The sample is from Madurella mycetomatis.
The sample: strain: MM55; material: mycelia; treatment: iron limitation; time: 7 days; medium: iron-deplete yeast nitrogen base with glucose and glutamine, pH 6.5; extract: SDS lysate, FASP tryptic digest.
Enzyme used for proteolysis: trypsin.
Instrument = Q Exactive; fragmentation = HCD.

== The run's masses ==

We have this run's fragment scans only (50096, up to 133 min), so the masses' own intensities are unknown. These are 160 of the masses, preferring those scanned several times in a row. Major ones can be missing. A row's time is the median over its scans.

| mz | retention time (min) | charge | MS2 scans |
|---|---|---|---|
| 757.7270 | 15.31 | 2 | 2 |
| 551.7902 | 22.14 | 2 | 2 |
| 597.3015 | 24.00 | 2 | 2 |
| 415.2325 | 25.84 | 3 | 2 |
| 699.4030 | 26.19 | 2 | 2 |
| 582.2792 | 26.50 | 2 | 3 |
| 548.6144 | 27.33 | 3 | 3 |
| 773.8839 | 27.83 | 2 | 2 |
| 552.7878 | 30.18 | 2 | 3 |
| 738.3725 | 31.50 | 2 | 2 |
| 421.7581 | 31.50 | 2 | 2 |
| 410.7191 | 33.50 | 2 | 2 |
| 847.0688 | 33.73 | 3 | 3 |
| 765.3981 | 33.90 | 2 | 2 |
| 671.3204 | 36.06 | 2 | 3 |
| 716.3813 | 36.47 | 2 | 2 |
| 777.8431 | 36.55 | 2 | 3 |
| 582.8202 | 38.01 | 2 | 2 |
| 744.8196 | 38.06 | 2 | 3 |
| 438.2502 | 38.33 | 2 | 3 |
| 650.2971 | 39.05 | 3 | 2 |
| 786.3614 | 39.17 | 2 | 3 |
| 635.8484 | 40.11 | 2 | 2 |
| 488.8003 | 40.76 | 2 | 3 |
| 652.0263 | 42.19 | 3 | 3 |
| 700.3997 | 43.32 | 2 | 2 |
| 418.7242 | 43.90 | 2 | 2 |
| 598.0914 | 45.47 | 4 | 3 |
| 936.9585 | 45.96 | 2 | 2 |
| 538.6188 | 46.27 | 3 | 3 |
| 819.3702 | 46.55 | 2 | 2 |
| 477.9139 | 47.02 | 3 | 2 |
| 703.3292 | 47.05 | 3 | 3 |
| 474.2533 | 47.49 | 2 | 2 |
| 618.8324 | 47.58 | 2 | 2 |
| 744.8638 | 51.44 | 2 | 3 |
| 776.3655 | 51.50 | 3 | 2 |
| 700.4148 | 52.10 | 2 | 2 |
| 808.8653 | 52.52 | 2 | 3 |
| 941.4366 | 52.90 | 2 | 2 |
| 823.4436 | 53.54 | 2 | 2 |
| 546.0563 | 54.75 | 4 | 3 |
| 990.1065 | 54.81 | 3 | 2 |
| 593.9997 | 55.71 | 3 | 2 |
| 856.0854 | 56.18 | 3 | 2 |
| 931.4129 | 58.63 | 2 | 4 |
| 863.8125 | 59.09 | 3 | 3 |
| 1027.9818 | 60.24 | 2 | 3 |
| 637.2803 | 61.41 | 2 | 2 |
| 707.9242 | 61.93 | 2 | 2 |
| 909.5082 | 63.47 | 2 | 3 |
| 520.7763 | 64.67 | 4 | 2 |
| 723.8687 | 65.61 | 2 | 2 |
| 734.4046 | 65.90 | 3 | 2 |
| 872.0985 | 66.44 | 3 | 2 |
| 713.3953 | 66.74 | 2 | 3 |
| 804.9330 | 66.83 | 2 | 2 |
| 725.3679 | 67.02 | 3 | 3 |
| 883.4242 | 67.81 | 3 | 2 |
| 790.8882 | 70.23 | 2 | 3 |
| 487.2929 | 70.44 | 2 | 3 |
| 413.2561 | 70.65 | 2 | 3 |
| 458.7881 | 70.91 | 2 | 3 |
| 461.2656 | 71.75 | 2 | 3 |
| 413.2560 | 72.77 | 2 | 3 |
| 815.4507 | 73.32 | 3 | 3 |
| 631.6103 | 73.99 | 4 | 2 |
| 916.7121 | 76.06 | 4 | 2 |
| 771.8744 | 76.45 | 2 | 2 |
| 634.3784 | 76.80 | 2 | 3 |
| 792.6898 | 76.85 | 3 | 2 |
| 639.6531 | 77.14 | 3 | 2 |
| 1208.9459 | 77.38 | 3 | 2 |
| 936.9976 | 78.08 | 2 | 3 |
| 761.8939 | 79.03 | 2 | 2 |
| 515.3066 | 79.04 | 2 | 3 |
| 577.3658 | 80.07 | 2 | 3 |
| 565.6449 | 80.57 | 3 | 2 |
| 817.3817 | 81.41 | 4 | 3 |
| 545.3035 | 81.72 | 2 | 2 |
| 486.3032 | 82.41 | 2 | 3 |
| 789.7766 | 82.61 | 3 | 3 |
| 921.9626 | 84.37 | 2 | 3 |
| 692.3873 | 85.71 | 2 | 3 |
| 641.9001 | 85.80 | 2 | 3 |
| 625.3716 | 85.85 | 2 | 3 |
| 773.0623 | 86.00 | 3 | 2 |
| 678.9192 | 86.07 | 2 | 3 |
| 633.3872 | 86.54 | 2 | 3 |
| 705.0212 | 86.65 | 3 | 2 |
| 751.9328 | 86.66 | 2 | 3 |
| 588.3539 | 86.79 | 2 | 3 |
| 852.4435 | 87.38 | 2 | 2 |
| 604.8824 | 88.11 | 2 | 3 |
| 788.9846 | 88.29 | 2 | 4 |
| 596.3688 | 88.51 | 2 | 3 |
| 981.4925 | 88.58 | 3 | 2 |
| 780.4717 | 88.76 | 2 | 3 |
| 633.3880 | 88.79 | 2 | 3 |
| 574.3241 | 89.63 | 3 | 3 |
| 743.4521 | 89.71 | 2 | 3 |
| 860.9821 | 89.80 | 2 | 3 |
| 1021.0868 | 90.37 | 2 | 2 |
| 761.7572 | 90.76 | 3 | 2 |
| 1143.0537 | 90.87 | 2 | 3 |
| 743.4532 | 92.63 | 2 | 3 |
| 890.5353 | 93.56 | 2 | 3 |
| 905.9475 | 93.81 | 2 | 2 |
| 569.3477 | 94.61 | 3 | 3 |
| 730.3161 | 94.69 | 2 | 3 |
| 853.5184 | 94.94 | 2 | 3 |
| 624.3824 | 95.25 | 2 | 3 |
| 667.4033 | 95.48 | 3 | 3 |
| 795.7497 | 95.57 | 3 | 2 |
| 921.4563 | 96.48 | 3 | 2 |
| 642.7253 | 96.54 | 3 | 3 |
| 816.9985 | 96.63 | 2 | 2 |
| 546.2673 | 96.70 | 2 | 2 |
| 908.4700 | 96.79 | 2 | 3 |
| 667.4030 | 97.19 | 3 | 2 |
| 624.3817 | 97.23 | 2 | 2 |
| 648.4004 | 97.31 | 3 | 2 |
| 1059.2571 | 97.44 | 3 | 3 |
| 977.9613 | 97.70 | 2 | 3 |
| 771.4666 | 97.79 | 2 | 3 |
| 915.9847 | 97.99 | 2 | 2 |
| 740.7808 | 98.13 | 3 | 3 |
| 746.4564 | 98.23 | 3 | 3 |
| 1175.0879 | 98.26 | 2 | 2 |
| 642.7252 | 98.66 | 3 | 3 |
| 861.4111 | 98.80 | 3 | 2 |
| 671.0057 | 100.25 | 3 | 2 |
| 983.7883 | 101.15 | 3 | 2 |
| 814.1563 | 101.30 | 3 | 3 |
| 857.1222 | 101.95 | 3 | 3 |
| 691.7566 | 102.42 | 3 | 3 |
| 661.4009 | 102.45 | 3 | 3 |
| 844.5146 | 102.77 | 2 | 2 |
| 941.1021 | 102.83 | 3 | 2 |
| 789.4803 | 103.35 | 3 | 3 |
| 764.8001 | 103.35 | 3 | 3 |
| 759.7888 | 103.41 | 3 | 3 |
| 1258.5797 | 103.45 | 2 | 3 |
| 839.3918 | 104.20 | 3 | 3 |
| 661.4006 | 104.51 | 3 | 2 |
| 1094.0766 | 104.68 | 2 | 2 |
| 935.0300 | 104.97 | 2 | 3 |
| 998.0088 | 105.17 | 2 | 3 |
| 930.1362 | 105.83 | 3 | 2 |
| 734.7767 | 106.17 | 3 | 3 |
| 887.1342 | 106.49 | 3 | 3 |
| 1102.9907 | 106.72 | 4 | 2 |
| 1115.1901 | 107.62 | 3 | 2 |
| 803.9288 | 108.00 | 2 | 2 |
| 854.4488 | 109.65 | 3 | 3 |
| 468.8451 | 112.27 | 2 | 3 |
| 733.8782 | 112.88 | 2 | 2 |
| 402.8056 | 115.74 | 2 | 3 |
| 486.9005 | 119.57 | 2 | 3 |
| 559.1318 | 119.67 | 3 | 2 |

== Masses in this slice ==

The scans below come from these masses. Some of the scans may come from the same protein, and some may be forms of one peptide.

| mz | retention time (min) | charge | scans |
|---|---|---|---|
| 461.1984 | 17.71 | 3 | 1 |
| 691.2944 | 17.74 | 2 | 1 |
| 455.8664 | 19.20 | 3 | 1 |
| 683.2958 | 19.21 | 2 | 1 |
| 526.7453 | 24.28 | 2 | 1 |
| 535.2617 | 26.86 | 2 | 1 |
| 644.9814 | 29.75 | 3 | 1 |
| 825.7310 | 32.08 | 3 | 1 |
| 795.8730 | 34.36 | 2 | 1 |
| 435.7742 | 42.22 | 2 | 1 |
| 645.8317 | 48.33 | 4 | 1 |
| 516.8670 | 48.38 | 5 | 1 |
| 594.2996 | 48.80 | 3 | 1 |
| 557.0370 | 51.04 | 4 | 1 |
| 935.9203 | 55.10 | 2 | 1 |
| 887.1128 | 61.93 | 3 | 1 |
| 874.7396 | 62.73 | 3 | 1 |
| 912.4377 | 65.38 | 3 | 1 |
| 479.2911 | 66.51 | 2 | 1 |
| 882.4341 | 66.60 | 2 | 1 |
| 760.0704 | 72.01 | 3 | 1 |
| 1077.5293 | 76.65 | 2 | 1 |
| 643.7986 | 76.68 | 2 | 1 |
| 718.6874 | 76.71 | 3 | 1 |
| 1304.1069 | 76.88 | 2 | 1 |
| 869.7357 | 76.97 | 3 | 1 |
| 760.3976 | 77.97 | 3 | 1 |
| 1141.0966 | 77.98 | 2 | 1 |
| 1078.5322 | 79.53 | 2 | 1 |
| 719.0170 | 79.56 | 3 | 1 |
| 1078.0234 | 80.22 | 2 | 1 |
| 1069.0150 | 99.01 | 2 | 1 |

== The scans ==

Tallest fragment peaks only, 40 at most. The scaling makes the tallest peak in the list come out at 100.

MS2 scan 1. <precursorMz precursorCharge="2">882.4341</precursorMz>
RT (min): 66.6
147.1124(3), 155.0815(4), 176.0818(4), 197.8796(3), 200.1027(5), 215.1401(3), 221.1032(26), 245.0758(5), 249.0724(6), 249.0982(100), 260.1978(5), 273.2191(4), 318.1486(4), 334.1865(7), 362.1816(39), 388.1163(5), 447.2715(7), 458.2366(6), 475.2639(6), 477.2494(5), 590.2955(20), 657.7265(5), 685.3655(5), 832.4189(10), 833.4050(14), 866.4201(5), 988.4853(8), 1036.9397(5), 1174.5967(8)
Fragment annotation:
mz,ion
147.1124,y1+
260.1978,y2+
832.4189,y7+
988.4853,y9+
1174.5967,y10+
249.0982,b2+
362.1816,b3+
475.2639,b4+
590.2955,b5+
833.4050,b7+
458.2366,b4-NH3+
221.1032,a2+
334.1865,a3+
447.2715,a4+
200.1027,internal AQ
245.0758,internal ED
Top candidate: [Gln->pyro-Glu]-QHILDWGVAQEDELK, firm, 99%

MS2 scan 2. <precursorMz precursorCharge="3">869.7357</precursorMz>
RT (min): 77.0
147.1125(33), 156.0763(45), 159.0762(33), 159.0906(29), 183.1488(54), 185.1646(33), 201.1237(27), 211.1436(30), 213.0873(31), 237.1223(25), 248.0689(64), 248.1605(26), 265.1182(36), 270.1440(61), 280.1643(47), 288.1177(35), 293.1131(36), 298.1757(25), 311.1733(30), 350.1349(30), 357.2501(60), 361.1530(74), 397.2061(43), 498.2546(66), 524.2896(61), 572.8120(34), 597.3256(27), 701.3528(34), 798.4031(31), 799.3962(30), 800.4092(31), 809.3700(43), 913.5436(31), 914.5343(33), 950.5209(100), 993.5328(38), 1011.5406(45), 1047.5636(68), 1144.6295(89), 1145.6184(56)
Fragment annotation:
mz,ion
147.1125,y1+
248.1605,y2+
950.5209,y8+
1047.5636,y9+
524.2896,y9++
1144.6295,y10+
572.8120,y10++
201.1237,b2+
701.3528,internal PPYTLE
Top candidate: LSDESFETYEFDPPPYTLEVTK, good, 90%

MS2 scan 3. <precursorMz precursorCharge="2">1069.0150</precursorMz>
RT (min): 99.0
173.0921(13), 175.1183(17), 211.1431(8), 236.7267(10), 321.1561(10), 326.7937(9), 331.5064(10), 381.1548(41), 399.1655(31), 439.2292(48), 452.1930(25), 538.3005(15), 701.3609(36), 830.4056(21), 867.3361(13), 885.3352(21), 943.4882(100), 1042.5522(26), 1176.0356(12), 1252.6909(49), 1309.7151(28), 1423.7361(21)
Fragment annotation:
mz,ion
175.1183,y1+
439.2292,y3+
538.3005,y4+
701.3609,y5+
830.4056,y6+
943.4882,y7+
1042.5522,y8+
1252.6909,y10+
1309.7151,y11+
399.1655,b3+
885.3352,b8+
321.1561,y2-NH3+
381.1548,b3-H2O+
452.1930,b4-H2O+
173.0921,internal TA
211.1431,internal PL
Top candidate: [Gln->pyro-Glu]-QWTAEDNGPLVLEYVTYR, firm, 99%

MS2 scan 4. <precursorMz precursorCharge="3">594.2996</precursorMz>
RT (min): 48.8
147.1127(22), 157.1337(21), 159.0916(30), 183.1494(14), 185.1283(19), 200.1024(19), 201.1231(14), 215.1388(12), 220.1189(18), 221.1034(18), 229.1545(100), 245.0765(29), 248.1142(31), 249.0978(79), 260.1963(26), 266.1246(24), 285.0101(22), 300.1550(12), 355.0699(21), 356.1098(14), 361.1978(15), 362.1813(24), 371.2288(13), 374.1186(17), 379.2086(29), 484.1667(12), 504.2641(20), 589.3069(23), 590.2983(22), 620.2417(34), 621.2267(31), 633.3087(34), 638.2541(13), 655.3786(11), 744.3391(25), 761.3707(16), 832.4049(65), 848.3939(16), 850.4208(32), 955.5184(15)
Relative to scan 1, the neutral mass is about 17.02 Da heavier. Shared peaks include that scan's y1+, y2+ and y7+. Moved by the same mass: that scan's b2+ to 266.1246, b3+ to 379.2086, b7+ to 850.4208.
Fragment annotation:
mz,ion
147.1127,y1+
260.1963,y2+
504.2641,y4+
633.3087,y5+
761.3707,y6+
832.4049,y7+
266.1246,b2+
379.2086,b3+
850.4208,b7+
371.2288,y3-H2O+
744.3391,y6-NH3+
248.1142,b2-H2O+
249.0978,b2-NH3+
361.1978,b3-H2O+
362.1813,b3-NH3+
589.3069,b5-H2O+
590.2983,b5-NH3+
200.1024,internal AQ
245.0765,internal ED
356.1098,internal EDE-H2O
374.1186,internal EDE
159.0916,immonium W
Top candidate: QHILDWGVAQEDELK, firm, 99%

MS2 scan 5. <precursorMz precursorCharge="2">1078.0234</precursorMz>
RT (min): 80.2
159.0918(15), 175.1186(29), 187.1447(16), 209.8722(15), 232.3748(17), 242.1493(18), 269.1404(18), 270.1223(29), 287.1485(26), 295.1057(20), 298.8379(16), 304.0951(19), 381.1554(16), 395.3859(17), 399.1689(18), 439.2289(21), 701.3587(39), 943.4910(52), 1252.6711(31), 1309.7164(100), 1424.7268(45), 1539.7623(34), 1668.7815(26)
Compared with scan 3, the neutral mass is about 18.02 Da heavier. Recurring here: scan 3's y1+, y3+, y5+, y7+, y10+ and y11+.
Fragment annotation:
mz,ion
175.1186,y1+
439.2289,y3+
701.3587,y5+
943.4910,y7+
1252.6711,y10+
1309.7164,y11+
1424.7268,y12+
1539.7623,y13+
1668.7815,y14+
399.1689,b3-NH3+
287.1485,a2+
159.0918,immonium W
Top candidate: QWTAEDN[Deamidated]GPLVLEYVTYR, firm, 99%

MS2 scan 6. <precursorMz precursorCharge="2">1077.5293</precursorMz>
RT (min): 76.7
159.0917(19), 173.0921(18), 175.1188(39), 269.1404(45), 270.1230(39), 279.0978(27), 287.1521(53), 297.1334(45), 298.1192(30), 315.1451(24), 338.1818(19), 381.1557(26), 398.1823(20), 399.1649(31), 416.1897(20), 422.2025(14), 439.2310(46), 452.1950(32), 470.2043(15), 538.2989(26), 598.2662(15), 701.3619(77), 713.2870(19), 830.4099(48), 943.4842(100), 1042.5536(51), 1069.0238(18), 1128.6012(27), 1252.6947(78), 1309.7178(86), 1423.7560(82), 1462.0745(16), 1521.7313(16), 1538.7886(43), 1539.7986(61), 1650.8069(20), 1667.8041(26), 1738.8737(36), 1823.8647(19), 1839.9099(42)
Compared with scan 5, the neutral mass is about 0.99 Da lighter. Shared peaks include scan 5's y1+, y3+, y5+, y7+, y10+ and y11+. Moved by the same mass: scan 5's y12+ to 1423.7560, y13+ to 1538.7886, y14+ to 1667.8041.
Fragment annotation:
mz,ion
175.1188,y1+
338.1818,y2+
439.2310,y3+
538.2989,y4+
701.3619,y5+
830.4099,y6+
943.4842,y7+
1042.5536,y8+
1252.6947,y10+
1309.7178,y11+
1423.7560,y12+
1538.7886,y13+
1667.8041,y14+
1738.8737,y15+
1839.9099,y16+
315.1451,b2+
416.1897,b3+
422.2025,y3-NH3+
1650.8069,y14-NH3+
297.1334,b2-H2O+
298.1192,b2-NH3+
398.1823,b3-H2O+
399.1649,b3-NH3+
470.2043,b4-NH3+
598.2662,b5-H2O+
713.2870,b6-H2O+
287.1521,a2+
1069.0238,parent-NH3++
173.0921,internal TA
159.0917,immonium W
1539.7986,y13+ iso1
Top candidate: QWTAEDNGPLVLEYVTYR, firm, 99%

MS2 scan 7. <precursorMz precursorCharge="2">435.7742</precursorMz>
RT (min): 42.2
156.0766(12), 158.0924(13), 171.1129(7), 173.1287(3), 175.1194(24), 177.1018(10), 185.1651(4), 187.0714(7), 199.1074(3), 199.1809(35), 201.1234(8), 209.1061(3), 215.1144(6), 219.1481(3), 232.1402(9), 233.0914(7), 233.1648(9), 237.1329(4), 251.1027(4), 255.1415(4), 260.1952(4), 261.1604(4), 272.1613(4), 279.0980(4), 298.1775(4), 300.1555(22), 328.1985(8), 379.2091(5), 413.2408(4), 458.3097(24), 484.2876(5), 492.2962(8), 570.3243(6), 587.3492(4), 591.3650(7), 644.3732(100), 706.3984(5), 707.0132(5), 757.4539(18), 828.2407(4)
Fragment annotation:
mz,ion
175.1194,y1+
232.1402,y2+
458.3097,y4+
587.3492,y5+
644.3732,y6+
757.4539,y7+
413.2408,b4+
158.0924,y1-NH3+
215.1144,y2-NH3+
328.1985,y3-NH3+
570.3243,y5-NH3+
199.1809,a2+
171.1129,internal IG
187.0714,internal GE
300.1555,internal IGE
Top candidate: IIGELLGR, firm, 99%

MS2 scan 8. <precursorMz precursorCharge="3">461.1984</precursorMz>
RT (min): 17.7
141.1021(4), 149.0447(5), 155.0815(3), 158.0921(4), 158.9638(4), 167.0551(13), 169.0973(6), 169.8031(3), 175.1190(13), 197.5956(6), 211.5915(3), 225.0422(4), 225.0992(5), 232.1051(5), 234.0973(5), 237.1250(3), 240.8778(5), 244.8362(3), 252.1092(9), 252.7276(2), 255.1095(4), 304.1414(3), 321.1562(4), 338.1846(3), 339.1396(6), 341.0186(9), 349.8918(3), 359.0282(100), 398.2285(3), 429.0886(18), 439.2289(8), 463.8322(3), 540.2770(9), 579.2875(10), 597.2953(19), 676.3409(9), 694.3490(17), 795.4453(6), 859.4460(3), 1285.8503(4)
Fragment annotation:
mz,ion
175.1190,y1+
338.1846,y2+
439.2289,y3+
540.2770,y4+
597.2953,y5+
694.3490,y6+
252.1092,b3+
339.1396,b4+
158.0921,y1-NH3+
321.1562,y2-NH3+
579.2875,y5-H2O+
676.3409,y6-H2O+
234.0973,b3-H2O+
Top candidate: GGHSM[Oxidation]SDPGTTYR, firm, 99%

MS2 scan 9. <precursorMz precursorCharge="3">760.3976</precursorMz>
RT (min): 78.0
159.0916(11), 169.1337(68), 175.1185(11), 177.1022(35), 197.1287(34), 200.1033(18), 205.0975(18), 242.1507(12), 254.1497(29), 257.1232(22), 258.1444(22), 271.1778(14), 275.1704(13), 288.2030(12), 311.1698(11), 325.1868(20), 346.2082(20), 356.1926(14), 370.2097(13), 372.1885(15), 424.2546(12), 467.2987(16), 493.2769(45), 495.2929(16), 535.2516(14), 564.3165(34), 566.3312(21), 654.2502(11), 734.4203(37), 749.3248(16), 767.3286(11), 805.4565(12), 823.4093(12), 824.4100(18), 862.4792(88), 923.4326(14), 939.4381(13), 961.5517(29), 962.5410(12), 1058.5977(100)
Fragment annotation:
mz,ion
275.1704,y2+
346.2082,y3+
493.2769,y4+
564.3165,y5+
734.4203,y7+
805.4565,y8+
862.4792,y9+
961.5517,y10+
1058.5977,y11+
205.0975,b2+
654.2502,b7+
767.3286,b8+
923.4326,b10+
258.1444,y2-NH3+
749.3248,b8-H2O+
177.1022,a2+
169.1337,internal VP-CO
197.1287,internal VP
200.1033,internal AQ
242.1507,internal AGL
254.1497,internal PVG
257.1232,internal GAQ
325.1868,internal QVP
356.1926,internal VGAQ
424.2546,internal QVPV
495.2929,internal PVGAGL
Top candidate: GFYGGN[Deamidated]GIVGAQVPVGAGLAFAQK, good, 90%

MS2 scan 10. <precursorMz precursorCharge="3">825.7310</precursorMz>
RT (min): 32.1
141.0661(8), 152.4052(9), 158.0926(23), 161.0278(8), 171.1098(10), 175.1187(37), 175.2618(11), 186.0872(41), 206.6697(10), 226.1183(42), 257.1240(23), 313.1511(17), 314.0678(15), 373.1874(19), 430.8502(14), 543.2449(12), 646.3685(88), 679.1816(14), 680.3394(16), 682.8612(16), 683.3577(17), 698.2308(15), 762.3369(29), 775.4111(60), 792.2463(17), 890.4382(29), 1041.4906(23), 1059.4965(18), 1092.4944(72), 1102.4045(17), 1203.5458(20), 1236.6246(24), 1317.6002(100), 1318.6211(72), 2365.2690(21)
Fragment annotation:
mz,ion
175.1187,y1+
646.3685,y5+
775.4111,y6+
890.4382,y7+
1092.4944,y9+
1317.6002,y11+
186.0872,b2+
257.1240,b3+
543.2449,b6+
1059.4965,b11+
1203.5458,y10-NH3+
1041.4906,b11-H2O+
158.0926,a2+
226.1183,internal PQ
313.1511,internal PQS
373.1874,internal PFQ
Top candidate: NAASAQVDKSSVPQSDDEPFQVR, good, 90%

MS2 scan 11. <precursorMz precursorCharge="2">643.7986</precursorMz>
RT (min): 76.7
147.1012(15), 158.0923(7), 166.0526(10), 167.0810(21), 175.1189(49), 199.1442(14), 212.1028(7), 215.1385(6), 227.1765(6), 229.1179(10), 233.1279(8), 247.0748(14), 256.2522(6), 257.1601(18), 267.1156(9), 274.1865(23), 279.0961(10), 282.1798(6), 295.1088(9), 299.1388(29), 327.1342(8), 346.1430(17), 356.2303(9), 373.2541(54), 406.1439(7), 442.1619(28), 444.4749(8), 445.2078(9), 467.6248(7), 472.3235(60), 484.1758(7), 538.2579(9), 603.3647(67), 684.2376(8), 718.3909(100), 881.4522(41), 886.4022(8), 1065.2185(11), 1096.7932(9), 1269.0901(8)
Fragment annotation:
mz,ion
175.1189,y1+
274.1865,y2+
373.2541,y3+
472.3235,y4+
603.3647,y5+
718.3909,y6+
881.4522,y7+
406.1439,b3+
684.2376,b5+
158.0923,y1-NH3+
257.1601,y2-NH3+
356.2303,y3-NH3+
199.1442,internal VV
247.0748,internal DM
267.1156,internal MY-CO
279.0961,internal YD
295.1088,internal MY
299.1388,internal YY-CO
327.1342,internal YY
346.1430,internal DMV
442.1619,internal YYD
445.2078,internal DMVV
Top candidate: [Gln->pyro-Glu]-QMYYDMVVVR, firm, 99%

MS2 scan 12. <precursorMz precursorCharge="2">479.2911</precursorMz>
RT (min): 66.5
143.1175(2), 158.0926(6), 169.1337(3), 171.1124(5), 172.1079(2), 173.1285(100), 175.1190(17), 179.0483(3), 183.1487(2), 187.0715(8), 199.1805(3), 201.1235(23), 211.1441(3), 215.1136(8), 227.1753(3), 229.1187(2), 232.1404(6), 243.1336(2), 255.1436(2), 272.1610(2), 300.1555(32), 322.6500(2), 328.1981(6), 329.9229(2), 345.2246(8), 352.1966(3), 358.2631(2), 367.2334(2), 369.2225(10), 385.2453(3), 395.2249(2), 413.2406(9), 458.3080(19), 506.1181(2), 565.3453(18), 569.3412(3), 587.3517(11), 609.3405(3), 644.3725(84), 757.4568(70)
Relative to scan 7, the neutral mass is about 87.03 Da heavier. Shared peaks include that scan's y1+, y2+, y4+, y5+, y6+ and y7+.
Fragment annotation:
mz,ion
175.1190,y1+
232.1404,y2+
345.2246,y3+
458.3080,y4+
587.3517,y5+
644.3725,y6+
757.4568,y7+
201.1235,b2+
158.0926,y1-NH3+
215.1136,y2-NH3+
328.1981,y3-NH3+
569.3412,y5-H2O+
173.1285,a2+
143.1175,internal IG-CO
171.1124,internal IG
187.0715,internal GE
199.1805,internal II-CO
227.1753,internal II
243.1336,internal EL
300.1555,internal IGE
413.2406,internal IIGE
Top candidate: SIIGELLGR, firm, 99%

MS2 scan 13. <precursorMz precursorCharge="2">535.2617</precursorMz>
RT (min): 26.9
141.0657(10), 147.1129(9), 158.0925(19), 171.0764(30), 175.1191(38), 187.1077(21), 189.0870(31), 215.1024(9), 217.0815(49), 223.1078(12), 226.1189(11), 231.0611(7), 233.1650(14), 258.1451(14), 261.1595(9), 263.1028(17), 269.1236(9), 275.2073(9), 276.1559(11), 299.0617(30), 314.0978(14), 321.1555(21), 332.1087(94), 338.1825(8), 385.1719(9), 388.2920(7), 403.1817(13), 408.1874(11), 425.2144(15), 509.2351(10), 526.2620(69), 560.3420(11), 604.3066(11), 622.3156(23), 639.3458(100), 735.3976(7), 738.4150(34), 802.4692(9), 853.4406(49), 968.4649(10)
Fragment annotation:
mz,ion
175.1191,y1+
338.1825,y2+
425.2144,y3+
526.2620,y4+
639.3458,y5+
738.4150,y6+
853.4406,y7+
968.4649,y8+
217.0815,b2+
332.1087,b3+
158.0925,y1-NH3+
321.1555,y2-NH3+
408.1874,y3-NH3+
509.2351,y4-NH3+
622.3156,y5-NH3+
314.0978,b3-H2O+
189.0870,a2+
187.1077,internal DV-CO
215.1024,internal DV
231.0611,internal DD
Top candidate: TDDVITSYR, firm, 99%

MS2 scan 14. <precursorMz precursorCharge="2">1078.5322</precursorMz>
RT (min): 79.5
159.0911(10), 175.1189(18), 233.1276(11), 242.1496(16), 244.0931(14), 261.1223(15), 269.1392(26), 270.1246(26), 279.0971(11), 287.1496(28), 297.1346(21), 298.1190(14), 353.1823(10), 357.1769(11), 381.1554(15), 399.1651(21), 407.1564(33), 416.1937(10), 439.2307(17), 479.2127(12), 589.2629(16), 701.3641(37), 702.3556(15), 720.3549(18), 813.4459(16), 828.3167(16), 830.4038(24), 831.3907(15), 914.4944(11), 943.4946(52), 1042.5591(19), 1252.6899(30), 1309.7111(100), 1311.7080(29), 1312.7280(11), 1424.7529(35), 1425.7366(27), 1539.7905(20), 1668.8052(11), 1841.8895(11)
Fragment annotation:
mz,ion
175.1189,y1+
439.2307,y3+
701.3641,y5+
830.4038,y6+
943.4946,y7+
1042.5591,y8+
1252.6899,y10+
1309.7111,y11+
1424.7529,y12+
1539.7905,y13+
1668.8052,y14+
416.1937,b3+
297.1346,b2-H2O+
298.1190,b2-NH3+
399.1651,b3-NH3+
828.3167,b7-H2O+
287.1496,a2+
159.0911,immonium W
Top candidate: QWTAEDN[Deamidated]GPLVLEYVTYR via the M+1 peak, good, 90%

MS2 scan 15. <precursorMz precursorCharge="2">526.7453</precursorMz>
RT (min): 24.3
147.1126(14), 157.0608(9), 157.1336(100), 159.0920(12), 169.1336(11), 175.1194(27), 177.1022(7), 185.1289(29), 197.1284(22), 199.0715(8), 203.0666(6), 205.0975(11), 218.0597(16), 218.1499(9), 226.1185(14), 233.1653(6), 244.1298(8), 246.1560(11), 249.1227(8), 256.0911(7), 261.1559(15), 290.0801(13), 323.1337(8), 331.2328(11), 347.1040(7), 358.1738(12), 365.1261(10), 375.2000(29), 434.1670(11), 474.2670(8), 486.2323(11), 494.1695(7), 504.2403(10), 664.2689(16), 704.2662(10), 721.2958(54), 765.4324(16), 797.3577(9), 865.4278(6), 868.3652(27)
Fragment annotation:
mz,ion
147.1126,y1+
261.1559,y2+
375.2000,y3+
504.2403,y4+
664.2689,y5+
721.2958,y6+
868.3652,y7+
185.1289,b2+
244.1298,y2-NH3+
358.1738,y3-NH3+
486.2323,y4-H2O+
704.2662,y6-NH3+
157.1336,a2+
177.1022,internal FG-CO
205.0975,internal FG
218.0597,internal GC[Carbamidomethyl]
290.0801,internal C[Carbamidomethyl]E
347.1040,internal GC[Carbamidomethyl]E
365.1261,internal FGC[Carbamidomethyl]
494.1695,internal FGC[Carbamidomethyl]E
Top candidate: ALFGC[Carbamidomethyl]ENNK, firm, 99%

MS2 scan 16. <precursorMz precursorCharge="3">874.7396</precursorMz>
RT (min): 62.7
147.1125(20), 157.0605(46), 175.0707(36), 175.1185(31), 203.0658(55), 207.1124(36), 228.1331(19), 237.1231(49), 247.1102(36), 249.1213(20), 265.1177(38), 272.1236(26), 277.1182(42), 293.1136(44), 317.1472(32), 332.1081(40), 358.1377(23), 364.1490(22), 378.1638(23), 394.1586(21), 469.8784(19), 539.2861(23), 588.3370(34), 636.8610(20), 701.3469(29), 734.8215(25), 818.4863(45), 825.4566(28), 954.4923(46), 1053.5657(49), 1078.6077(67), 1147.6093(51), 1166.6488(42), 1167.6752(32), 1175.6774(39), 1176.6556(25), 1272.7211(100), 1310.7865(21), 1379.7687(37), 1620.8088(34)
Fragment annotation:
mz,ion
147.1125,y1+
818.4863,y7+
1078.6077,y9+
1175.6774,y10+
588.3370,y10++
1272.7211,y11+
636.8610,y11++
203.0658,b2+
332.1081,b3+
175.0707,a2+
364.1490,internal ESF
378.1638,internal FET
394.1586,internal ETY
701.3469,internal PPYTLE
Top candidate: SDESFETYEFDPPPYTLEVTKK, good, 90%

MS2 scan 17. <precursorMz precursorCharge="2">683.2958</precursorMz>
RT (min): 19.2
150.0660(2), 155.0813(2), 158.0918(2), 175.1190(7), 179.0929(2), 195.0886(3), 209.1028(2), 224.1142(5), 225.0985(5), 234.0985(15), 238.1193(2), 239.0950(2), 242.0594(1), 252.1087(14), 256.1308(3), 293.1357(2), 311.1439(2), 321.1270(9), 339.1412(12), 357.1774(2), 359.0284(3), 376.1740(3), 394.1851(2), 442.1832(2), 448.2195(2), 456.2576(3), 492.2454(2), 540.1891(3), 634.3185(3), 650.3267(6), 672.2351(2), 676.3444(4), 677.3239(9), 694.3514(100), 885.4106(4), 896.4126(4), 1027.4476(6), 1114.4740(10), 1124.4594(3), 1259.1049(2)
Relative to scan 8, this peptide measures about 16.00 Da lighter. Recurring here: scan 8's b3+, b4+, y1+ and y6+.
Fragment annotation:
mz,ion
175.1190,y1+
694.3514,y6+
896.4126,y8+
1027.4476,y9+
1114.4740,y10+
252.1087,b3+
339.1412,b4+
672.2351,b7+
158.0918,y1-NH3+
676.3444,y6-H2O+
677.3239,y6-NH3+
234.0985,b3-H2O+
321.1270,b4-H2O+
224.1142,a3+
311.1439,a4+
155.0813,internal PG
195.0886,internal GH
225.0985,internal HS
238.1193,internal PGT-H2O
256.1308,internal PGT
357.1774,internal PGTT
Top candidate: GGHSMSDPGTTYR, good, 90%

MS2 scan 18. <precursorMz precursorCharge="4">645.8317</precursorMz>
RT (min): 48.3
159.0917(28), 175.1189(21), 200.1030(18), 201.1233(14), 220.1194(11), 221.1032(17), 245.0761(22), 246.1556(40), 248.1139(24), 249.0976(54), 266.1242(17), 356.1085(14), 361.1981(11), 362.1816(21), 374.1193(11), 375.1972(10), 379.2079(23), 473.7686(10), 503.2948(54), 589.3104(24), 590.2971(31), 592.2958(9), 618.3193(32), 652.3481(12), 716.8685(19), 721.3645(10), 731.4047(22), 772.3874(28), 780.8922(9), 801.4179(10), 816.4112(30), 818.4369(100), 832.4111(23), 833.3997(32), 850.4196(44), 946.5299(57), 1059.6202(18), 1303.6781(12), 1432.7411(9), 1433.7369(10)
Compared with scan 4, this peptide measures about 799.42 Da heavier. Recurring here: that scan's b2+, b3+ and b7+. Shifted by that mass: that scan's y1+ to 946.5299 (y8+ here), y2+ to 1059.6202 (y9+ here), y4+ to 1303.6781 (y11+ here), y5+ to 1432.7411 (y12+ here).
Fragment annotation:
mz,ion
175.1189,y1+
246.1556,y2+
375.1972,y3+
503.2948,y4+
618.3193,y5+
731.4047,y6+
818.4369,y7+
946.5299,y8+
473.7686,y8++
1059.6202,y9+
1303.6781,y11+
652.3481,y11++
1432.7411,y12+
716.8685,y12++
780.8922,y13++
816.4112,y14++
266.1242,b2+
379.2079,b3+
850.4196,b7+
801.4179,y7-NH3+
248.1139,b2-H2O+
249.0976,b2-NH3+
361.1981,b3-H2O+
362.1816,b3-NH3+
589.3104,b5-H2O+
590.2971,b5-NH3+
832.4111,b7-H2O+
833.3997,b7-NH3+
200.1030,internal AQ
201.1233,internal SI
245.0761,internal ED
356.1085,internal EDE-H2O
374.1193,internal EDE
159.0917,immonium W
1433.7369,y12+ iso1
Top candidate: QHILDWGVAQEDELKSIDKEAR, firm, 99%

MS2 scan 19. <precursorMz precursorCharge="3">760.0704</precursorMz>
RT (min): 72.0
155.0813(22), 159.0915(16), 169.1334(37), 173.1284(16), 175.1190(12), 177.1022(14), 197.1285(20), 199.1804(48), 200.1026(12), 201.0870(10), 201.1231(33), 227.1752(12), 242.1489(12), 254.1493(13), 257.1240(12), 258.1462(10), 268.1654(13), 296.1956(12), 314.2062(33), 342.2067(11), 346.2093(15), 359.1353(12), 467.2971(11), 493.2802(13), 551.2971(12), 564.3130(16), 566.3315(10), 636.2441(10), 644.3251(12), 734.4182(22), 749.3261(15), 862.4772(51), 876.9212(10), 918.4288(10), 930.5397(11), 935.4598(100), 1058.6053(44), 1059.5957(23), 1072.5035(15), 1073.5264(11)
Against scan 9, the neutral mass is about 0.98 Da lighter. The peaks in common include that scan's y3+, y4+, y5+, y7+, y9+ and y11+.
Fragment annotation:
mz,ion
346.2093,y3+
493.2802,y4+
564.3130,y5+
734.4182,y7+
862.4772,y9+
1058.6053,y11+
258.1462,y2-NH3+
636.2441,b7-NH3+
749.3261,b8-NH3+
177.1022,a2+
242.1489,internal AGL
254.1493,internal PVG
257.1240,internal GAQ
296.1956,internal VPV
Top candidate: GFYGGNGIVGAQVPVGAGLAFAQK, good, 90%

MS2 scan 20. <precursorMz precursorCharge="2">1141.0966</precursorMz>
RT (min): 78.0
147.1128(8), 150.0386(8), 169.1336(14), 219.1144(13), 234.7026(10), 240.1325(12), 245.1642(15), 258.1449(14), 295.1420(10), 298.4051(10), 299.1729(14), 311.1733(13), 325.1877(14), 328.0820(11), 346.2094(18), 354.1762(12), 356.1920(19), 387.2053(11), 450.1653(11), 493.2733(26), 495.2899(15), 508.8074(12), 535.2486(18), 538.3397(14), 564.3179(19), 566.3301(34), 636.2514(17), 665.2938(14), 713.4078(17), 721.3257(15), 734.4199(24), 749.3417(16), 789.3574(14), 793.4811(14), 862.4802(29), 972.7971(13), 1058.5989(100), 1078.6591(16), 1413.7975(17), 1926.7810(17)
Fragment annotation:
mz,ion
147.1128,y1+
346.2094,y3+
493.2733,y4+
564.3179,y5+
734.4199,y7+
862.4802,y9+
1058.5989,y11+
1413.7975,y15+
258.1449,y2-NH3+
299.1729,internal AQV
325.1877,internal QVP
356.1920,internal VGAQ
495.2899,internal PVGAGL
Top candidate: GFYGGN[Deamidated]GIVGAQVPVGAGLAFAQK via the M+2 peak, good, 90%

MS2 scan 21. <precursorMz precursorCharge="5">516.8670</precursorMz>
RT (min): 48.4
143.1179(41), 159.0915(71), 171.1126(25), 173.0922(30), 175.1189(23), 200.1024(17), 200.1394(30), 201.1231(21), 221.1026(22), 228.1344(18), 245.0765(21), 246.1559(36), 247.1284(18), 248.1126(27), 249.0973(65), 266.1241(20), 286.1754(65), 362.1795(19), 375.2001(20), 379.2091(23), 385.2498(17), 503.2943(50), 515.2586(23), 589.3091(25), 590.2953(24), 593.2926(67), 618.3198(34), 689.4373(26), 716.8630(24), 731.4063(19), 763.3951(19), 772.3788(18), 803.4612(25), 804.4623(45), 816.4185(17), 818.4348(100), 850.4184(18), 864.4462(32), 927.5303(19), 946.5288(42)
Same neutral mass as scan 18, in a different charge state and at about the same time. Recurring here: that scan's y3+, y4+, y5+, y6+, y7+, y8+, y12++ and y14++.
Fragment annotation:
mz,ion
175.1189,y1+
246.1559,y2+
375.2001,y3+
503.2943,y4+
618.3198,y5+
731.4063,y6+
818.4348,y7+
946.5288,y8+
716.8630,y12++
816.4185,y14++
266.1241,b2+
379.2091,b3+
850.4184,b7+
772.3788,y13-NH3++
248.1126,b2-H2O+
249.0973,b2-NH3+
362.1795,b3-NH3+
589.3091,b5-H2O+
590.2953,b5-NH3+
143.1179,internal VA-CO
171.1126,internal VA
200.1024,internal AQ
201.1231,internal SI
228.1344,internal GVA
245.0765,internal ED
159.0915,immonium W
Top candidate: QHILDWGVAQEDELKSIDKEAR, firm, 99%

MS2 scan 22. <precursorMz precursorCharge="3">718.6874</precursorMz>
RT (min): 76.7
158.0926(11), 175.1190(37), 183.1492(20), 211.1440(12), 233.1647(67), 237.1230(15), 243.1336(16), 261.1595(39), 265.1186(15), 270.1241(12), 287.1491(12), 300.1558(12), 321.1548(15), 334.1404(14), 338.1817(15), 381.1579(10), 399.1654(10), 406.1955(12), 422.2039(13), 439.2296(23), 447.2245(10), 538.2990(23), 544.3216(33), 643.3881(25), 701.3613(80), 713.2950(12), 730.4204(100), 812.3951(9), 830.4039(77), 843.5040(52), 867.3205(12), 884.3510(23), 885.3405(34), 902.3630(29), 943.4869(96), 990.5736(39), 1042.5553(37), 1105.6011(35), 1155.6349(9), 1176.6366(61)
The same neutral mass as scan 6, in a different charge state and at about the same time. Shared peaks include scan 6's y1+, y2+, y3+, y4+, y5+, y6+, y7+ and y8+.
Fragment annotation:
mz,ion
175.1190,y1+
338.1817,y2+
439.2296,y3+
538.2990,y4+
701.3613,y5+
830.4039,y6+
943.4869,y7+
1042.5553,y8+
1155.6349,y9+
902.3630,b8+
158.0926,y1-NH3+
321.1548,y2-NH3+
422.2039,y3-NH3+
812.3951,y6-H2O+
399.1654,b3-NH3+
713.2950,b6-H2O+
884.3510,b8-H2O+
885.3405,b8-NH3+
287.1491,a2+
183.1492,internal PL-CO
211.1440,internal PL
237.1230,internal TY-CO
243.1336,internal LE
265.1186,internal TY
406.1955,internal LEY
Top candidate: QWTAEDNGPLVLEYVTYR, firm, 99%

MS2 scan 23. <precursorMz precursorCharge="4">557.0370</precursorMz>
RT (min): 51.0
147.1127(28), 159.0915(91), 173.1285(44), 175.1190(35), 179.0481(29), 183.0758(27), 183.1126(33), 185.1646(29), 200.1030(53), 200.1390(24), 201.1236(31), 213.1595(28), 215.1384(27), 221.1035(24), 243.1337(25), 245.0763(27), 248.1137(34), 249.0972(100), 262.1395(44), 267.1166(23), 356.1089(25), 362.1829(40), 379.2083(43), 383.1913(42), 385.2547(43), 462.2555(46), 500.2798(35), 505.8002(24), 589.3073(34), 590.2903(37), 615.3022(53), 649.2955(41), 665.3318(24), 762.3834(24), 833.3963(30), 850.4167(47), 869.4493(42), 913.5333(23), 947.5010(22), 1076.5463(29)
Fragment annotation:
mz,ion
147.1127,y1+
262.1395,y2+
462.2555,y4+
947.5010,y8+
1076.5463,y9+
379.2083,b3+
850.4167,b7+
248.1137,b2-H2O+
249.0972,b2-NH3+
362.1829,b3-NH3+
589.3073,b5-H2O+
590.2903,b5-NH3+
833.3963,b7-NH3+
173.1285,internal SI-CO
183.1126,internal SI-H2O
200.1030,internal AQ
201.1236,internal SI
215.1384,internal EL-CO
243.1337,internal EL
245.0763,internal ED
159.0915,immonium W
Top candidate: QHILDWGVAQEDELKSIDK via the M+1 peak, good, 90%

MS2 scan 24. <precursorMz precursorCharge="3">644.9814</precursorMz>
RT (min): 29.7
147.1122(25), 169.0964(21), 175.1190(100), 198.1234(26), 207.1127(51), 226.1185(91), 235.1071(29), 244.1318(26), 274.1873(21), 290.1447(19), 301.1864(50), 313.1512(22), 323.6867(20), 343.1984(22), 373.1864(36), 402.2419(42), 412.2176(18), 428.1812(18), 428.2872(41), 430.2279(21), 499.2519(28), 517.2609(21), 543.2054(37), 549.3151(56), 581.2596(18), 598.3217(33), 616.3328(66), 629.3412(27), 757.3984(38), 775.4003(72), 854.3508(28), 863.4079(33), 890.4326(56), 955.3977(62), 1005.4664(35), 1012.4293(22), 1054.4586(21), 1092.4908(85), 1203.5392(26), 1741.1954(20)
Relative to scan 10, this peptide measures about 542.25 Da lighter. Shared peaks include scan 10's y1+, y6+, y7+ and y9+. Moved by the same mass: scan 10's b11+ to 517.2609 (b5+ here).
Fragment annotation:
mz,ion
175.1190,y1+
274.1873,y2+
402.2419,y3+
549.3151,y4+
323.6867,y5++
775.4003,y6+
890.4326,y7+
1005.4664,y8+
1092.4908,y9+
343.1984,b3+
430.2279,b4+
517.2609,b5+
616.3328,b6+
629.3412,y5-NH3+
757.3984,y6-H2O+
1203.5392,y10-NH3+
412.2176,b4-H2O+
499.2519,b5-H2O+
598.3217,b6-H2O+
198.1234,internal PQ-CO
226.1185,internal PQ
313.1512,internal PQS
373.1864,internal PFQ
543.2054,internal PQSDD
Top candidate: VDKSSVPQSDDEPFQVR, firm, 99%

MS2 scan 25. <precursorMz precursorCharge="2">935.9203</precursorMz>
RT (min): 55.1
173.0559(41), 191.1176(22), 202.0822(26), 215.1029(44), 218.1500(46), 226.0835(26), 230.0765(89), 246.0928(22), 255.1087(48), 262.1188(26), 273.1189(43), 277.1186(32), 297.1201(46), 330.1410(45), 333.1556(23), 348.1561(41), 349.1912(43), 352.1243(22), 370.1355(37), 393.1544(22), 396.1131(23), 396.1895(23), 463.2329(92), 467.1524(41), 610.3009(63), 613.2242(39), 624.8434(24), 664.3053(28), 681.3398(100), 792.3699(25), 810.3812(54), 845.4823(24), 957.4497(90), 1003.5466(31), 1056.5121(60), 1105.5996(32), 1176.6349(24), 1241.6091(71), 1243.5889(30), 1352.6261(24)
Fragment annotation:
mz,ion
218.1500,y2+
349.1912,y3+
463.2329,y4+
610.3009,y5+
681.3398,y6+
810.3812,y7+
957.4497,y8+
1056.5121,y9+
1241.6091,y11+
173.0559,b2+
230.0765,b3+
792.3699,y7-H2O+
1352.6261,y12-NH3+
370.1355,b5-H2O+
613.2242,b7-NH3+
202.0822,a3+
246.0928,internal NM
255.1087,internal ASN-H2O
262.1188,internal FN
273.1189,internal ASN
277.1186,internal FE
330.1410,internal SNQ
333.1556,internal AFN
348.1561,internal FEA
Top candidate: GDGASNQGQVFEAFNMAK, firm, 99%

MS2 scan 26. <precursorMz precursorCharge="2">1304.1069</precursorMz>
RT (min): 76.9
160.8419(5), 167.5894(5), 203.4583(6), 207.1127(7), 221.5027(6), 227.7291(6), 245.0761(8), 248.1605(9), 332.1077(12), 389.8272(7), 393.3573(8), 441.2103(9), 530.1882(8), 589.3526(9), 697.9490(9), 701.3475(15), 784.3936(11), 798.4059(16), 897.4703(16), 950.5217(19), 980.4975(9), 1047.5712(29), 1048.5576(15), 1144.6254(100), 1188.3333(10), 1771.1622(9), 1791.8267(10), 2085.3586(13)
Same neutral mass as scan 2, in a different charge state and at about the same time. The peaks in common include that scan's y2+, y8+, y9+ and y10+.
Fragment annotation:
mz,ion
248.1605,y2+
589.3526,y5+
950.5217,y8+
1047.5712,y9+
1144.6254,y10+
245.0761,internal DE
332.1077,internal SDE
701.3475,internal PPYTLE
Top candidate: LSDESFETYEFDPPPYTLEVTK, tentative, 60%

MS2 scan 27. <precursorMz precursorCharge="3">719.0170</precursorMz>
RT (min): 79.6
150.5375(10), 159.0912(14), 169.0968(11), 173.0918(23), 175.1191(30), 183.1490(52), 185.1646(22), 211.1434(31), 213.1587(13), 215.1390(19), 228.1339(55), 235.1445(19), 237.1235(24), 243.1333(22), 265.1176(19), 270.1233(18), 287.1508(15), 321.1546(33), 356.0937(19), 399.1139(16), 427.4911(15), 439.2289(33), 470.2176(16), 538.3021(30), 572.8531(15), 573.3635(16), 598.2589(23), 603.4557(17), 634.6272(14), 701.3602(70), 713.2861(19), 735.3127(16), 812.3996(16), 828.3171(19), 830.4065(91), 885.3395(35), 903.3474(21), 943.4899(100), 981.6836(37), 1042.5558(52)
Same neutral mass as scan 5, at another charge. Shared peaks include that scan's y1+, y3+, y5+ and y7+.
Fragment annotation:
mz,ion
175.1191,y1+
439.2289,y3+
538.3021,y4+
701.3602,y5+
830.4065,y6+
943.4899,y7+
1042.5558,y8+
903.3474,b8+
321.1546,y2-NH3+
812.3996,y6-H2O+
598.2589,b5-H2O+
713.2861,b6-H2O+
828.3171,b7-H2O+
885.3395,b8-H2O+
287.1508,a2+
173.0918,internal TA
183.1490,internal PL-CO
185.1646,internal LV-CO
211.1434,internal PL
213.1587,internal LV
215.1390,internal LE-CO
237.1235,internal TY-CO
243.1333,internal LE
265.1176,internal TY
159.0912,immonium W
Top candidate: QWTAEDN[Deamidated]GPLVLEYVTYR, good, 90%

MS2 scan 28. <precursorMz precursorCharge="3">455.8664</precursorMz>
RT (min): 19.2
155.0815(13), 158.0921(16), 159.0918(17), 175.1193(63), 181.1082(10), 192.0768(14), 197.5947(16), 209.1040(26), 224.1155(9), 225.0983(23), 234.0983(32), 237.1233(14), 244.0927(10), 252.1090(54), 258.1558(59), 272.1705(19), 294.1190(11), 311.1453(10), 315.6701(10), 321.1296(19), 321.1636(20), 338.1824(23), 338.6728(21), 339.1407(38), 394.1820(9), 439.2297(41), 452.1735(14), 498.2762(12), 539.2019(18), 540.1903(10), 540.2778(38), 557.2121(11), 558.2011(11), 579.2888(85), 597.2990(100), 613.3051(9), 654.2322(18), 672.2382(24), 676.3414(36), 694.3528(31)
The same neutral mass as scan 17, in a different charge state and at about the same time. The peaks in common include that scan's b3+, b4+, b7+, y1+ and y6+.
Fragment annotation:
mz,ion
175.1193,y1+
338.1824,y2+
439.2297,y3+
540.2778,y4+
597.2990,y5+
694.3528,y6+
252.1090,b3+
339.1407,b4+
557.2121,b6+
672.2382,b7+
158.0921,y1-NH3+
579.2888,y5-H2O+
676.3414,y6-H2O+
338.6728,y6-H2O++
234.0983,b3-H2O+
321.1296,b4-H2O+
452.1735,b5-H2O+
539.2019,b6-H2O+
654.2322,b7-H2O+
224.1155,a3+
311.1453,a4+
155.0815,internal PG
225.0983,internal HS
Top candidate: GGHSMSDPGTTYR, firm, 99%

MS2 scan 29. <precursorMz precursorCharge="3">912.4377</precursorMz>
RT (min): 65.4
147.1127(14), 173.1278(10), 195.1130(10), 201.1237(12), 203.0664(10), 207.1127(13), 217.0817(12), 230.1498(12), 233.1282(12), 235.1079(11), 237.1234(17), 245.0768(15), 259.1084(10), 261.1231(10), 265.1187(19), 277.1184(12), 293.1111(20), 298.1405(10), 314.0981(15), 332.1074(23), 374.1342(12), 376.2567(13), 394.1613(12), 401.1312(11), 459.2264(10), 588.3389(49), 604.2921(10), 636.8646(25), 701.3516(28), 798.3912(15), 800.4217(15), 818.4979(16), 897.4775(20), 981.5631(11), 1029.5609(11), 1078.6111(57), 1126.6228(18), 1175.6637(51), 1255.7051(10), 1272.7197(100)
Against scan 16, the neutral mass is about 113.09 Da heavier. The peaks in common include that scan's y1+, y7+, y9+, y10+, y10++, y11+ and y11++.
Fragment annotation:
mz,ion
147.1127,y1+
376.2567,y3+
818.4979,y7+
981.5631,y8+
1078.6111,y9+
1175.6637,y10+
588.3389,y10++
1272.7197,y11+
636.8646,y11++
201.1237,b2+
1255.7051,y11-NH3+
298.1405,b3-H2O+
173.1278,a2+
195.1130,internal PP
203.0664,internal SD
207.1127,internal SF-CO
217.0817,internal ES
230.1498,internal TK
233.1282,internal PY-CO
235.1079,internal SF
237.1234,internal TY-CO
245.0768,internal DE
259.1084,internal FE-H2O
261.1231,internal PY
265.1187,internal TY
277.1184,internal FE
293.1111,internal YE
314.0981,internal SDE-H2O
332.1074,internal SDE
394.1613,internal ETY
459.2264,internal PPYT
701.3516,internal PPYTLE
Top candidate: LSDESFETYEFDPPPYTLEVTKK, good, 90%

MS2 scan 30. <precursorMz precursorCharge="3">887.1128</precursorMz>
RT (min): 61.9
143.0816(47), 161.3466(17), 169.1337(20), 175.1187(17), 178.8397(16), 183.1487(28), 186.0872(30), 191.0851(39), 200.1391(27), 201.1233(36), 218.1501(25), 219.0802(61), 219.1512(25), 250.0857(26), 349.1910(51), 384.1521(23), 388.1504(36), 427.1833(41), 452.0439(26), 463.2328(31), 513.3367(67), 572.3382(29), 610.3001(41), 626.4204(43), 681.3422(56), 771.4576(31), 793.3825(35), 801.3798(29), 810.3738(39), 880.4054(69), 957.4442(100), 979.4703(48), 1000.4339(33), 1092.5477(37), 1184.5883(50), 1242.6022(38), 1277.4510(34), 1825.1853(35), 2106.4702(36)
Against scan 25, this peptide measures about 788.49 Da heavier. Shared peaks include that scan's y2+, y3+, y4+, y5+, y6+, y7+ and y8+.
Fragment annotation:
mz,ion
218.1501,y2+
349.1910,y3+
463.2328,y4+
610.3001,y5+
681.3422,y6+
810.3738,y7+
957.4442,y8+
1184.5883,y10+
200.1391,b2+
513.3367,b5+
626.4204,b6+
201.1233,y2-NH3+
Top candidate: KATVILYGDGASNQGQVFEAFNMAK, good, 90%

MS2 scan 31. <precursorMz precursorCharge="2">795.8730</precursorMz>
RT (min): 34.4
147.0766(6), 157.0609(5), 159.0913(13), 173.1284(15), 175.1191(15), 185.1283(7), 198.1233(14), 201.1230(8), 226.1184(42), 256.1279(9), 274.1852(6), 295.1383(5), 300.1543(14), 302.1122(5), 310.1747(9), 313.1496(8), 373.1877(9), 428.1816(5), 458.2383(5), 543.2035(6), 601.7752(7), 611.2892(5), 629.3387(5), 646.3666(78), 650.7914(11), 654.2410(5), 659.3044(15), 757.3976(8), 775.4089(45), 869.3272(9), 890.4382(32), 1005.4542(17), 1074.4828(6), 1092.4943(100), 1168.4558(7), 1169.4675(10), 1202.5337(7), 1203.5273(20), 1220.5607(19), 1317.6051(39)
Compared with scan 24, the neutral mass is about 342.19 Da lighter. Recurring here: that scan's y1+, y2+, y6+, y7+, y8+ and y9+.
Fragment annotation:
mz,ion
175.1191,y1+
274.1852,y2+
646.3666,y5+
775.4089,y6+
890.4382,y7+
1005.4542,y8+
1092.4943,y9+
1220.5607,y10+
1317.6051,y11+
659.3044,y11++
629.3387,y5-NH3+
757.3976,y6-H2O+
1074.4828,y9-H2O+
1202.5337,y10-H2O+
1203.5273,y10-NH3+
601.7752,y10-H2O++
650.7914,y11-NH3++
157.0609,b2-H2O+
256.1279,b3-H2O+
147.0766,a2+
198.1233,internal PQ-CO
226.1184,internal PQ
295.1383,internal PQS-H2O
313.1496,internal PQS
373.1877,internal PFQ
543.2035,internal PQSDD
Top candidate: SSVPQSDDEPFQVR, firm, 99%

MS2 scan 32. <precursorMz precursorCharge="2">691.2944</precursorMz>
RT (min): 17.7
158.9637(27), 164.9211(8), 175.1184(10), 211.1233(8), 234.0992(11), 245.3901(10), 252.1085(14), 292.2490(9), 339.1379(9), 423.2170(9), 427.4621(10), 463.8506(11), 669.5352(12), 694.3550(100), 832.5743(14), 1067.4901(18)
The same neutral mass as scan 8, at another charge and at about the same time. Recurring here: scan 8's b3+, b4+, y1+ and y6+.
Fragment annotation:
mz,ion
175.1184,y1+
694.3550,y6+
252.1085,b3+
339.1379,b4+
234.0992,b3-H2O+
Top candidate: GGHSM[Oxidation]SDPGTTYR, good, 85%

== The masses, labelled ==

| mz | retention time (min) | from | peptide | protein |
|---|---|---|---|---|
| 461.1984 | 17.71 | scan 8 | GGHSM[Oxidation]SDPGTTYR | Pyruvate dehydrogenase E1 component subunit alpha (A0A175WGA1) |
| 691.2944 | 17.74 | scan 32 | GGHSM[Oxidation]SDPGTTYR | Pyruvate dehydrogenase E1 component subunit alpha (A0A175WGA1) |
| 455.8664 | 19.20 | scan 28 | GGHSMSDPGTTYR | Pyruvate dehydrogenase E1 component subunit alpha (A0A175WGA1) |
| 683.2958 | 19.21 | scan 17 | GGHSMSDPGTTYR | Pyruvate dehydrogenase E1 component subunit alpha (A0A175WGA1) |
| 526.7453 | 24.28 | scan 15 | ALFGC[Carbamidomethyl]ENNK | Pyruvate dehydrogenase E1 component subunit alpha (A0A175WGA1) |
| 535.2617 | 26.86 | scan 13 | TDDVITSYR | Pyruvate dehydrogenase E1 component subunit alpha (A0A175WGA1) |
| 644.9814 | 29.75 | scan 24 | VDKSSVPQSDDEPFQVR | Pyruvate dehydrogenase E1 component subunit alpha (A0A175WGA1) |
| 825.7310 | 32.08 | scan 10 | NAASAQVDKSSVPQSDDEPFQVR | Pyruvate dehydrogenase E1 component subunit alpha (A0A175WGA1) |
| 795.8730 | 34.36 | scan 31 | SSVPQSDDEPFQVR | Pyruvate dehydrogenase E1 component subunit alpha (A0A175WGA1) |
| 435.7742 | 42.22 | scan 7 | IIGELLGR | Pyruvate dehydrogenase E1 component subunit alpha (A0A175WGA1) |
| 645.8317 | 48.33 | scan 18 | QHILDWGVAQEDELKSIDKEAR | Pyruvate dehydrogenase E1 component subunit alpha (A0A175WGA1) |
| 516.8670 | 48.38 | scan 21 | QHILDWGVAQEDELKSIDKEAR | Pyruvate dehydrogenase E1 component subunit alpha (A0A175WGA1) |
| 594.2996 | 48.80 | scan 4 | QHILDWGVAQEDELK | Pyruvate dehydrogenase E1 component subunit alpha (A0A175WGA1) |
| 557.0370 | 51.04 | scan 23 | QHILDWGVAQEDELKSIDK via the M+1 peak | Pyruvate dehydrogenase E1 component subunit alpha (A0A175WGA1) |
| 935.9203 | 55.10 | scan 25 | GDGASNQGQVFEAFNMAK | Pyruvate dehydrogenase E1 component subunit alpha (A0A175WGA1) |
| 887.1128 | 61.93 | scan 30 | KATVILYGDGASNQGQVFEAFNMAK | Pyruvate dehydrogenase E1 component subunit alpha (A0A175WGA1) |
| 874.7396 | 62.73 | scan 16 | SDESFETYEFDPPPYTLEVTKK | Pyruvate dehydrogenase E1 component subunit alpha (A0A175WGA1) |
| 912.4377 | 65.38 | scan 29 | LSDESFETYEFDPPPYTLEVTKK | Pyruvate dehydrogenase E1 component subunit alpha (A0A175WGA1) |
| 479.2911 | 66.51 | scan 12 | SIIGELLGR | Pyruvate dehydrogenase E1 component subunit alpha (A0A175WGA1) |
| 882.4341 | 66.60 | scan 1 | [Gln->pyro-Glu]-QHILDWGVAQEDELK | Pyruvate dehydrogenase E1 component subunit alpha (A0A175WGA1) |
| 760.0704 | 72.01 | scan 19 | GFYGGNGIVGAQVPVGAGLAFAQK | Pyruvate dehydrogenase E1 component subunit alpha (A0A175WGA1) |
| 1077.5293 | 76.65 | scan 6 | QWTAEDNGPLVLEYVTYR | Pyruvate dehydrogenase E1 component subunit alpha (A0A175WGA1) |
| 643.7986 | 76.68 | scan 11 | [Gln->pyro-Glu]-QMYYDMVVVR | Pyruvate dehydrogenase E1 component subunit alpha (A0A175WGA1) |
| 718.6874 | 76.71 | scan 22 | QWTAEDNGPLVLEYVTYR | Pyruvate dehydrogenase E1 component subunit alpha (A0A175WGA1) |
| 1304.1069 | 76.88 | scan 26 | LSDESFETYEFDPPPYTLEVTK (uncertain) | Pyruvate dehydrogenase E1 component subunit alpha (A0A175WGA1), if the peptide is right |
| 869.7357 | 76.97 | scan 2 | LSDESFETYEFDPPPYTLEVTK | Pyruvate dehydrogenase E1 component subunit alpha (A0A175WGA1) |
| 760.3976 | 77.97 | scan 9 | GFYGGN[Deamidated]GIVGAQVPVGAGLAFAQK | Pyruvate dehydrogenase E1 component subunit alpha (A0A175WGA1) |
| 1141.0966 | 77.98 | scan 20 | GFYGGN[Deamidated]GIVGAQVPVGAGLAFAQK via the M+2 peak | Pyruvate dehydrogenase E1 component subunit alpha (A0A175WGA1) |
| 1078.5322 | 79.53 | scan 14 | QWTAEDN[Deamidated]GPLVLEYVTYR via the M+1 peak | Pyruvate dehydrogenase E1 component subunit alpha (A0A175WGA1) |
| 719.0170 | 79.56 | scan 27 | QWTAEDN[Deamidated]GPLVLEYVTYR | Pyruvate dehydrogenase E1 component subunit alpha (A0A175WGA1) |
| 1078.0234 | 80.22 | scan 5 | QWTAEDN[Deamidated]GPLVLEYVTYR | Pyruvate dehydrogenase E1 component subunit alpha (A0A175WGA1) |
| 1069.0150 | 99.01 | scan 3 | [Gln->pyro-Glu]-QWTAEDNGPLVLEYVTYR | Pyruvate dehydrogenase E1 component subunit alpha (A0A175WGA1) |

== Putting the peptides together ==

- Scans 1, 2, 3, 4, 5, 6, 7, 8, 9, 10, 11, 12, 13, 14, 15, 16, 17, 18, 19, 20, 21, 22, 23, 24, 25, 27, 28, 29, 30, 31 and 32: 19 peptides of Pyruvate dehydrogenase E1 component subunit alpha (MMYC01_201181, A0A175WGA1). These scans cover residues 34-79, 83-92, 131-139, 153-161, 179-202, 208-232, 238-246, 291-308, 310-322 and 342-363 of its 412 residues. Scan 26 may belong here too.